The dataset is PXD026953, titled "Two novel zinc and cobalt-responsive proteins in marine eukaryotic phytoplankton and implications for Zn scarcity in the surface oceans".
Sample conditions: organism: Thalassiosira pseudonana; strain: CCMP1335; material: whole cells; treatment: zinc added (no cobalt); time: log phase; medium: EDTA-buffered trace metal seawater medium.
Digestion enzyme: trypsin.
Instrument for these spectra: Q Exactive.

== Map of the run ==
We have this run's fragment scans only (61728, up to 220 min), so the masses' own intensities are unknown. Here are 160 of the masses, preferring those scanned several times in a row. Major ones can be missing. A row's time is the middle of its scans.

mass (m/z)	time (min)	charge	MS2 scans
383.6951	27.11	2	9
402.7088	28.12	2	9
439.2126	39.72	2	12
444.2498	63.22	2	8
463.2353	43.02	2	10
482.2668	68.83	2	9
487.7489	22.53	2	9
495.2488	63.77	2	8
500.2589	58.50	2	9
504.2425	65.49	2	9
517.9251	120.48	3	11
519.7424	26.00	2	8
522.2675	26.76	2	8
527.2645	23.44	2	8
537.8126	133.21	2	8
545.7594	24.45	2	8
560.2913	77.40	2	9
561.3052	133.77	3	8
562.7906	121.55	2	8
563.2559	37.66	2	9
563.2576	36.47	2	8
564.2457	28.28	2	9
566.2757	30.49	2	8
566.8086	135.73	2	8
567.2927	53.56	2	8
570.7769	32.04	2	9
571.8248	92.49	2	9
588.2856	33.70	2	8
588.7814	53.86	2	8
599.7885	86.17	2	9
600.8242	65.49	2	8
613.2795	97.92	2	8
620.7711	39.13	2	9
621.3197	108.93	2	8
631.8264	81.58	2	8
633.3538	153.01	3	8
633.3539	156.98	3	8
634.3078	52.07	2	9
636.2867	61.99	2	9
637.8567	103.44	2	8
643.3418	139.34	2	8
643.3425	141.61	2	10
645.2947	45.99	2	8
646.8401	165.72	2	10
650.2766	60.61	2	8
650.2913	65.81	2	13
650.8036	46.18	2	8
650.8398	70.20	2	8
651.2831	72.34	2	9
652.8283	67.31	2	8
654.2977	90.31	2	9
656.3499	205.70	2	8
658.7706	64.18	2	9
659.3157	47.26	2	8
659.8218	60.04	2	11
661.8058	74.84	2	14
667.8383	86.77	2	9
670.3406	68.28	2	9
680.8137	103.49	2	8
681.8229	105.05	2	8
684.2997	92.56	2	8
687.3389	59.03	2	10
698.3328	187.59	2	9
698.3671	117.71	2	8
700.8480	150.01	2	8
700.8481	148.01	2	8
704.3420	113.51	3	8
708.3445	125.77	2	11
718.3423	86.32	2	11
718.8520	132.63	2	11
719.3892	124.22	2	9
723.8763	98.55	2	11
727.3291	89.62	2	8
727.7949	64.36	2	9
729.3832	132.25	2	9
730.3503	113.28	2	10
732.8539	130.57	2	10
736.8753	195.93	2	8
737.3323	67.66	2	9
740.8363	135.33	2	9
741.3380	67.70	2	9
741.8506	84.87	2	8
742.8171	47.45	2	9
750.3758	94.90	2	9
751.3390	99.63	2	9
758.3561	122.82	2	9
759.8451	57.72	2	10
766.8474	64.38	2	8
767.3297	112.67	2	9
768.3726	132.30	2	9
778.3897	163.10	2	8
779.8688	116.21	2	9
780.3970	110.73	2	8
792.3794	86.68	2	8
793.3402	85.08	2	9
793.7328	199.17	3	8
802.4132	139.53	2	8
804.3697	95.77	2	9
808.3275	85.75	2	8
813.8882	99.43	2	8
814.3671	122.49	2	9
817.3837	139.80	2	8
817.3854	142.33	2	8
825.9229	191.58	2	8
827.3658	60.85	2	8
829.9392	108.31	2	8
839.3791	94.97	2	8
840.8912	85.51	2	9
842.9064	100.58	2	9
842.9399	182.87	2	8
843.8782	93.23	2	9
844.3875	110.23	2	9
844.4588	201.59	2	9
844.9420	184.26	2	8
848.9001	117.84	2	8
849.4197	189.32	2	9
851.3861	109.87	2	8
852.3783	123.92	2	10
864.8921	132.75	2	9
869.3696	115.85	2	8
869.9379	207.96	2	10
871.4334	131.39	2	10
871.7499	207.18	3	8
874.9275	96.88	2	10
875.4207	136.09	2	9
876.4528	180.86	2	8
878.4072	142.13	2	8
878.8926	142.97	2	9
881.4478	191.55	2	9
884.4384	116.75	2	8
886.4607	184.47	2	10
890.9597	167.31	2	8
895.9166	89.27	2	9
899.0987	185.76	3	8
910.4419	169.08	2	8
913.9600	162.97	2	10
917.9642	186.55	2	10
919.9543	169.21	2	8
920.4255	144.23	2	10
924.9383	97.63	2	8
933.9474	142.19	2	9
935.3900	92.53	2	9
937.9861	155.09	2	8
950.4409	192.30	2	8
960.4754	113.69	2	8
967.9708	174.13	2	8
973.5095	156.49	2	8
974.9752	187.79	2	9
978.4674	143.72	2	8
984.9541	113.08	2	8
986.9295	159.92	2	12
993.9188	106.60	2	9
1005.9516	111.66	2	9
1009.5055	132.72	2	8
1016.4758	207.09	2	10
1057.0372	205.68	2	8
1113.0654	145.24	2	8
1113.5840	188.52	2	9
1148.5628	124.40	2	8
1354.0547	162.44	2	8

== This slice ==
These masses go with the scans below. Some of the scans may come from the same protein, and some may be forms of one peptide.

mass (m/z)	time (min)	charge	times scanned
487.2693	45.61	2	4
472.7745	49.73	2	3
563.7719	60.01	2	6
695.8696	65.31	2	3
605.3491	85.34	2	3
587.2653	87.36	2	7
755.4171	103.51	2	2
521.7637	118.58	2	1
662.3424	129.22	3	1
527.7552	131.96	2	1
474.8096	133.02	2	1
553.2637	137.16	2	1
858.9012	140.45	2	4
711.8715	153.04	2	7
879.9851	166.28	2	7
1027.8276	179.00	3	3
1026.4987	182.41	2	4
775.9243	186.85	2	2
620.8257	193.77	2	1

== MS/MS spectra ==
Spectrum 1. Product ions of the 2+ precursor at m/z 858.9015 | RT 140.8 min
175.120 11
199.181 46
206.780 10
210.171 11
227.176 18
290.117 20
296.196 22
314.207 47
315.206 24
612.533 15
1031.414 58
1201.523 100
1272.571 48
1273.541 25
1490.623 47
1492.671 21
ID: LLSMAGIEDC[+57.0215]YTSTR
Match probability: 90%
From: Small ribosomal subunit protein uS5 (RS2, B8C8V8, Thalassiosira pseudonana)
Fragment ions:
175.120,y1+
199.181,a2+
227.176,b2+
290.117,int(SMA)
296.196,b3-H2O+
314.207,b3+
1031.414,y8+
1201.523,y10+
1272.571,y11+
1490.623,y13+

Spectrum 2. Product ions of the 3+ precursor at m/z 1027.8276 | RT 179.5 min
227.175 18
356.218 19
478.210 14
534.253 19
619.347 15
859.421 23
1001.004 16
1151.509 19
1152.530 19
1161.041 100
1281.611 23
ID: LLEYGAIPLTFSDESGHVYEPNGIDESK at M+1
Match probability: 90%
From: Glutamate dehydrogenase (GDH_2, B8C1E2, Thalassiosira pseudonana)
Fragment ions:
227.175,b2+
356.218,b3+
478.210,y4+
859.421,y8+
1151.509,y10+
1152.530,y21-NH3++
1161.041,y21++
1281.611,y24++

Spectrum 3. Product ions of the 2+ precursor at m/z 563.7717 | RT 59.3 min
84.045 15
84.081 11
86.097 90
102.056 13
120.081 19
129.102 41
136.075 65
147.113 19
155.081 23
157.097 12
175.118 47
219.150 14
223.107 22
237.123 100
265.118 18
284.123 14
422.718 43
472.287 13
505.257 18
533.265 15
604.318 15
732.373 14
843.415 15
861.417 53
ID: TYEQVAC[+57.0215]VR at M+1
Match probability: 99%
From: GMP synthase [glutamine-hydrolyzing] (THAPSDRAFT_40223, B8C1B3, Thalassiosira pseudonana)
Fragment ions:
84.045,imm E-H2O
102.056,imm E
136.075,imm Y
175.118,y1+
237.123,a2+
265.118,b2+
505.257,y4+
604.318,y5+
732.373,y6+
843.415,y7-H2O+
861.417,y7+

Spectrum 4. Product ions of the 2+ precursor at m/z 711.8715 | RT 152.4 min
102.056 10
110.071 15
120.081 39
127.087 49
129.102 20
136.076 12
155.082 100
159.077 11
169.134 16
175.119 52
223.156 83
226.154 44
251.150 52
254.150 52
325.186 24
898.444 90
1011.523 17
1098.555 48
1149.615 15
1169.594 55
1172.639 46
ID: unassigned

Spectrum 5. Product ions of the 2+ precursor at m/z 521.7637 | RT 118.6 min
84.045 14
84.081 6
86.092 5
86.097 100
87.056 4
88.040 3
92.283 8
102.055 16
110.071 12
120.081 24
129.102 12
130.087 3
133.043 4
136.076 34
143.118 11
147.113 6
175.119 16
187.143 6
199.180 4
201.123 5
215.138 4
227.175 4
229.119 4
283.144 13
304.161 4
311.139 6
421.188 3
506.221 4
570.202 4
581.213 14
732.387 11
ID: YFLLSDER
Match probability: 90%
From: MIR domain-containing protein (THAPSDRAFT_30971, B8BQW2, Thalassiosira pseudonana)
Fragment ions:
84.045,imm E-H2O
86.097,imm L/I
88.040,imm D
102.055,imm E
120.081,imm F
136.076,imm Y
175.119,y1+
199.180,int(LL-CO)
201.123,int(LS)
227.175,int(LL)
283.144,a2+
304.161,y2+
311.139,b2+
506.221,y4+
732.387,y6+

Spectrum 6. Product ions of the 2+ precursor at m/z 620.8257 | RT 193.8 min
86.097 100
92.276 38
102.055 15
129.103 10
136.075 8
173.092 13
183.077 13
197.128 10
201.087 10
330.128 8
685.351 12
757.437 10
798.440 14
ID: EAEIIDYFLK
Match probability: 90%
From: Small ribosomal subunit protein uS5 (RS2, B8C8V8, Thalassiosira pseudonana)
Fragment ions:
86.097,imm L/I
102.055,a1+
129.103,y1-H2O+
136.075,imm Y
173.092,a2+
183.077,b2-H2O+
201.087,b2+
330.128,b3+
685.351,y5+
798.440,y6+

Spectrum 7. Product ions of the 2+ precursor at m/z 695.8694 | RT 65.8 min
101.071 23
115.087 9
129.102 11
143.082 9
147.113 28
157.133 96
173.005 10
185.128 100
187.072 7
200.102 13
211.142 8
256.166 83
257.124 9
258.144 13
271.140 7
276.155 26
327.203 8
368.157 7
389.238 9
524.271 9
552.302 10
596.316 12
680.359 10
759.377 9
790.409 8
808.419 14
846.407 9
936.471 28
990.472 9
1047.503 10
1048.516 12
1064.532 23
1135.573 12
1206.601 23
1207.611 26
ID: ALAAQQQQYIEK
Match probability: 99%
From: Dihydrolipoamide s-acetyltransferase (LAT1_2, B8BTR7, Thalassiosira pseudonana)
Fragment ions:
101.071,imm Q
115.087,int(AA-CO)
129.102,y1-H2O+
143.082,int(AA)
147.113,y1+
157.133,a2+
185.128,b2+
200.102,int(AQ)
256.166,b3+
257.124,int(QQ)
258.144,y2-H2O+
271.140,int(AAQ)
276.155,y2+
327.203,b4+
389.238,y3+
552.302,y4+
680.359,y5+
790.409,y6-H2O+
808.419,y6+
936.471,y7+
1047.503,y8-NH3+
1064.532,y8+
1135.573,y9+
1206.601,y10+
1207.611,y10+ isotope

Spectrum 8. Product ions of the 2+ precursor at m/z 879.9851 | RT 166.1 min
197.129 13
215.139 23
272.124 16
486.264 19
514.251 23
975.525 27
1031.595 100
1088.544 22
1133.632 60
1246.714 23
ID: EIDGVLTPTNNFVLVK
Match probability: 60%
From: 20 kDa chaperonin, chloroplastic (THAPSDRAFT_24914, B8CCQ7, Thalassiosira pseudonana), if the peptide is right
Fragment ions:
215.139,a2+
272.124,int(DGV)
514.251,b5+
1031.595,y9+

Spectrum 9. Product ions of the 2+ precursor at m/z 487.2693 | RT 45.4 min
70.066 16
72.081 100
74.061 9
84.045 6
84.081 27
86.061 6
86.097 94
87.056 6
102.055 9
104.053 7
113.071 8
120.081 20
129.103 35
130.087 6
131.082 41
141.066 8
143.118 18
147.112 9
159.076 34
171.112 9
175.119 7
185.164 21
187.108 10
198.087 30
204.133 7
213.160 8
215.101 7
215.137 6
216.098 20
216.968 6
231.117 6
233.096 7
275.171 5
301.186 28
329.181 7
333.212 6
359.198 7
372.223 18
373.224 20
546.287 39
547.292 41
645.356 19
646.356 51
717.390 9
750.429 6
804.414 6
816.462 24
ID: GTGLVSSPAGK
Match probability: 99%
From: Small ribosomal subunit protein uS5 (RS2, B8C8V8, Thalassiosira pseudonana)
Fragment ions:
70.066,imm P
72.081,imm V
74.061,imm T
84.081,imm K-NH3
86.097,imm L/I
129.103,y1-H2O+
130.087,y1-NH3+
131.082,a2+
141.066,b2-H2O+
143.118,int(GL-CO)
147.112,y1+
159.076,b2+
171.112,int(GL)
185.164,int(LV-CO)
187.108,y2-NH3+
198.087,b3-H2O+
204.133,y2+
213.160,int(LV)
216.098,b3+
275.171,y3+
301.186,a4+
329.181,b4+
372.223,y4+
546.287,y6+
645.356,y7+

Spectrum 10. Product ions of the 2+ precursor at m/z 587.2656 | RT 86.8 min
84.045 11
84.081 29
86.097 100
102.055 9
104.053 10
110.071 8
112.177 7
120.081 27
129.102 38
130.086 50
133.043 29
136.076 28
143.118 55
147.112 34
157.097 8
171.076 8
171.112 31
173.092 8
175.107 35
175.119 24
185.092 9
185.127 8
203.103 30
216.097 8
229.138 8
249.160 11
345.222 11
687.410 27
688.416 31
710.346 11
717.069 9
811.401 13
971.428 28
ID: TTC[+57.0215]TGVEMFK
Match probability: 90%
From: Elongation factor Tu, chloroplastic (THAPSDRAFT_269616, B8CA96, Thalassiosira pseudonana)
Fragment ions:
84.045,imm E-H2O
84.081,imm K-NH3
102.055,imm E
104.053,imm M
120.081,imm F
129.102,y1-H2O+
130.086,y1-NH3+
133.043,imm C(cam)
147.112,y1+
175.107,a2+
185.092,b2-H2O+
203.103,b2+
710.346,y6+
811.401,y7+
971.428,y8+

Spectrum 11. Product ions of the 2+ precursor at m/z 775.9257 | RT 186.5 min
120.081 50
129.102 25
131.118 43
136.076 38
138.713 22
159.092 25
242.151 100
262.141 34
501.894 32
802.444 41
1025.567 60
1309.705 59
ID: LQNGLSSIYSLIDK
Match probability: 60%
From: Small ribosomal subunit protein bS20c (rps20, A0T0R2, Thalassiosira pseudonana), if the peptide is right
Fragment ions:
129.102,y1-H2O+
136.076,imm Y
242.151,b2+
262.141,y2+
1025.567,y9+
1309.705,y12+

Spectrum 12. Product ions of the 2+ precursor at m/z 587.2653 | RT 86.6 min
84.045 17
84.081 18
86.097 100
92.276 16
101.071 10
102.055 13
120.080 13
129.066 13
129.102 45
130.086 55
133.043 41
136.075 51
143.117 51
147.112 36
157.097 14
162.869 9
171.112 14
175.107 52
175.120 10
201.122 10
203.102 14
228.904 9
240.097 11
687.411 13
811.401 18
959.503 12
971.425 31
Same precursor as scan 10 and at about the same time. The peaks in common include that scan's b2+, y1+, y7+ and y8+.
ID: TTC[+57.0215]TGVEMFK
Match probability: 90%
From: Elongation factor Tu, chloroplastic (THAPSDRAFT_269616, B8CA96, Thalassiosira pseudonana)
Fragment ions:
84.045,imm E-H2O
84.081,imm K-NH3
102.055,imm E
120.080,imm F
129.102,y1-H2O+
130.086,y1-NH3+
133.043,imm C(cam)
147.112,y1+
175.107,a2+
203.102,b2+
811.401,y7+
971.425,y8+

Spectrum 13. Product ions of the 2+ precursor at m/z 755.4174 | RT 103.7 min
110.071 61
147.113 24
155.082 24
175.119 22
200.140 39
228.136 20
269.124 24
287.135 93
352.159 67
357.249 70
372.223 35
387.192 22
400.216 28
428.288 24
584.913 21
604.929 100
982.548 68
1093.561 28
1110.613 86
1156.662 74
ID: ATNIQDLPGATAPLK
Match probability: 90%
From: Uncharacterized protein (THAPSDRAFT_270221, B8BX75, Thalassiosira pseudonana)
Fragment ions:
147.113,y1+
155.082,b2-H2O+
200.140,int(NI-CO)
228.136,int(NI)
269.124,b3-H2O+
287.135,b3+
357.249,y3+
372.223,a4+
400.216,b4+
428.288,y4+
982.548,y10+
1110.613,y11+

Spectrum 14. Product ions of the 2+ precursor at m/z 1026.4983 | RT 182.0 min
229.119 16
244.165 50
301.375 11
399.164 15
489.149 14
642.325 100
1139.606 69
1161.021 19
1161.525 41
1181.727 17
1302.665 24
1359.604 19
ID: LDASAYEYPTISVPWDPK
Match probability: 90%
From: Acireductone dioxygenase (THAPSDRAFT_37443, B8CCB2, Thalassiosira pseudonana)
Fragment ions:
229.119,b2+
244.165,y2+
399.164,int(PWD)
642.325,y5+
1139.606,y10+
1302.665,y11+

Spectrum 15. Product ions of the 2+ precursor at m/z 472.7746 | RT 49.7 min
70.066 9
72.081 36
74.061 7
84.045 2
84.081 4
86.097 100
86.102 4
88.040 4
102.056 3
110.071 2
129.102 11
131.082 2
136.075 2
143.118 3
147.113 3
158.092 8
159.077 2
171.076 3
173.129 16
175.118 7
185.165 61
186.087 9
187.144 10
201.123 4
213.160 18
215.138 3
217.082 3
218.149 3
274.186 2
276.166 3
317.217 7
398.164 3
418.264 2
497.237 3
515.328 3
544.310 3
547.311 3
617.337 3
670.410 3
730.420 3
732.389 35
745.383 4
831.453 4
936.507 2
ID: LVNAETVAK
Match probability: 99%
From: Glutamate dehydrogenase (GDH_2, B8C1E2, Thalassiosira pseudonana)
Fragment ions:
72.081,imm V
74.061,imm T
84.045,imm E-H2O
84.081,imm K-NH3
86.097,imm L/I
102.056,imm E
129.102,y1-H2O+
147.113,y1+
158.092,int(NA-CO)
185.165,a2+
186.087,int(NA)
201.123,y2-NH3+
213.160,b2+
218.149,y2+
317.217,y3+
418.264,y4+
547.311,y5+
732.389,y7+
831.453,y8+

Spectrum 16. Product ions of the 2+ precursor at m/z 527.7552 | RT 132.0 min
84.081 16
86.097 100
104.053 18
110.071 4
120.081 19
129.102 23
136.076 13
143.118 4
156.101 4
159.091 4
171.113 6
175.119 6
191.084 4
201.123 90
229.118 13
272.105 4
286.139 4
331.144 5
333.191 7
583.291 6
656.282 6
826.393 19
ID: DLGIC[+57.0215]YWK
Match probability: 95%
From: Acireductone dioxygenase (THAPSDRAFT_37443, B8CCB2, Thalassiosira pseudonana)
Fragment ions:
84.081,imm K-NH3
86.097,imm L/I
129.102,y1-H2O+
136.076,imm Y
143.118,int(LG-CO)
159.091,imm W
171.113,int(LG)
201.123,a2+
229.118,b2+
286.139,b3+
331.144,int(GIC[+57.0215])
333.191,y2+
656.282,y4+
826.393,y6+

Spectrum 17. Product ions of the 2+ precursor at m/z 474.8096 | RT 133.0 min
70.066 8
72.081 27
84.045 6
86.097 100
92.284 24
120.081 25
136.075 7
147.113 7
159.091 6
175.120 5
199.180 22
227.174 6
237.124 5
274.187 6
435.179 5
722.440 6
ID: LLYTLVVK
Match probability: 75%
From: RL38, ribosomal protein 38 60S large ribosomal subunit (RL38, B8BTA6, Thalassiosira pseudonana), if the peptide is right
Fragment ions:
72.081,imm V
86.097,imm L/I
136.075,imm Y
147.113,y1+
199.180,a2+
227.174,b2+
722.440,y6+

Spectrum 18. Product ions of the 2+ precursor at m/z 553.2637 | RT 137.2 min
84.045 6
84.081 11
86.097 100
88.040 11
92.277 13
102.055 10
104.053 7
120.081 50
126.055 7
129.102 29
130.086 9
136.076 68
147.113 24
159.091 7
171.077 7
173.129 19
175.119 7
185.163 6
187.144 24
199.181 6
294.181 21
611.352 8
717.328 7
ID: no reliable match

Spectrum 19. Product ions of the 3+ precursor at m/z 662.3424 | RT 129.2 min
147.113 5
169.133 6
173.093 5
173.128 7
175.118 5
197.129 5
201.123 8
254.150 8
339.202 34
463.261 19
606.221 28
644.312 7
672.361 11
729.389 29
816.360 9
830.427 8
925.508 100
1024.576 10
ID: not identified

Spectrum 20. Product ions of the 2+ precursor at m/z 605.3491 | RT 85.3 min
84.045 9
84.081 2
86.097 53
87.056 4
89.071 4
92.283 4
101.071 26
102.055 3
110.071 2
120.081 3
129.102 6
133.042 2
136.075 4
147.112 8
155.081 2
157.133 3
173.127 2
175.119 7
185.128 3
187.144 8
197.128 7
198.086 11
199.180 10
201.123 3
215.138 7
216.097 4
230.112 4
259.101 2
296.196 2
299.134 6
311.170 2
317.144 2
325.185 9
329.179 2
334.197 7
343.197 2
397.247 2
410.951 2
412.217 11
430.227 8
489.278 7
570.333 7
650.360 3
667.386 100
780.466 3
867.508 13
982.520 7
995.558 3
ID: LTQSLPPGLQR
Match probability: 99%
From: RL38, ribosomal protein 38 60S large ribosomal subunit (RL38, B8BTA6, Thalassiosira pseudonana)
Fragment ions:
84.045,imm Q-NH3
86.097,imm L/I
101.071,imm Q
155.081,int(PG)
173.127,int(SL-CO)
175.119,y1+
187.144,a2+
197.128,b2-H2O+
198.086,int(QS-H2O)
201.123,int(SL)
215.138,b2+
216.097,int(QS)
230.112,int(TQ)
299.134,int(TQS-H2O)
311.170,int(QSL-H2O)
317.144,int(TQS)
325.185,b3-H2O+
329.179,int(QSL)
334.197,y6++
343.197,b3+
412.217,b4-H2O+
430.227,b4+
489.278,y9-H2O++
570.333,y5+
650.360,y6-NH3+
667.386,y6+
780.466,y7+
867.508,y8+
995.558,y9+

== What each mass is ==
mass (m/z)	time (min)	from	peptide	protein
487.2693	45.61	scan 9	GTGLVSSPAGK	RS2
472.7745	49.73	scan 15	LVNAETVAK	Glutamate dehydrogenase (B8C1E2)
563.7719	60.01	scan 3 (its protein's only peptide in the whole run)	TYEQVAC[+57.0215]VR at M+1	GMP synthase [glutamine-hydrolyzing] (B8C1B3) (rests on one peptide)
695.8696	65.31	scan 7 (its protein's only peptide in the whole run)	ALAAQQQQYIEK	Dihydrolipoamide s-acetyltransferase (B8BTR7) (rests on one peptide)
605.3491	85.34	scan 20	LTQSLPPGLQR	RL38
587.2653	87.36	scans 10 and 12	TTC[+57.0215]TGVEMFK	Elongation factor Tu, chloroplastic (B8CA96)
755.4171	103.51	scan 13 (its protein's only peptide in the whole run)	ATNIQDLPGATAPLK	Uncharacterized protein (B8BX75) (rests on one peptide)
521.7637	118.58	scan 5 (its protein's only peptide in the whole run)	YFLLSDER	MIR domain-containing protein (B8BQW2) (rests on one peptide)
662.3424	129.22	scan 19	unassigned	-
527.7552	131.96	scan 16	DLGIC[+57.0215]YWK	Acireductone dioxygenase (B8CCB2)
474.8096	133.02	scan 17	LLYTLVVK (uncertain)	RL38, if the peptide is right
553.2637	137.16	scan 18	unassigned	-
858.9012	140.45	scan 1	LLSMAGIEDC[+57.0215]YTSTR	RS2
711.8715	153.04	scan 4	unassigned	-
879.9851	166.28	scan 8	EIDGVLTPTNNFVLVK (uncertain)	20 kDa chaperonin, chloroplastic (B8CCQ7), if the peptide is right
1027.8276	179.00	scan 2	LLEYGAIPLTFSDESGHVYEPNGIDESK at M+1	Glutamate dehydrogenase (B8C1E2)
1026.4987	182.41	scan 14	LDASAYEYPTISVPWDPK	Acireductone dioxygenase (B8CCB2)
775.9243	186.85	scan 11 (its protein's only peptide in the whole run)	LQNGLSSIYSLIDK (uncertain)	rps20, if the peptide is right (rests on one peptide)
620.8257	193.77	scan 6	EAEIIDYFLK	RS2

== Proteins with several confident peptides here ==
- Scans 1, 6 and 9: 3 peptides of Small ribosomal subunit protein uS5 (RS2, B8C8V8, Thalassiosira pseudonana). These scans cover residues 73-82, 184-194 and 196-210 of its 262 residues.
- Scans 2 and 15: 2 peptides of Glutamate dehydrogenase (GDH_2, B8C1E2, Thalassiosira pseudonana). These scans cover residues 317-344 and 393-401 of its 504 residues.
- Scans 14 and 16: 2 peptides of Acireductone dioxygenase (THAPSDRAFT_37443, B8CCB2, Thalassiosira pseudonana). These scans cover residues 43-68 of its 205 residues.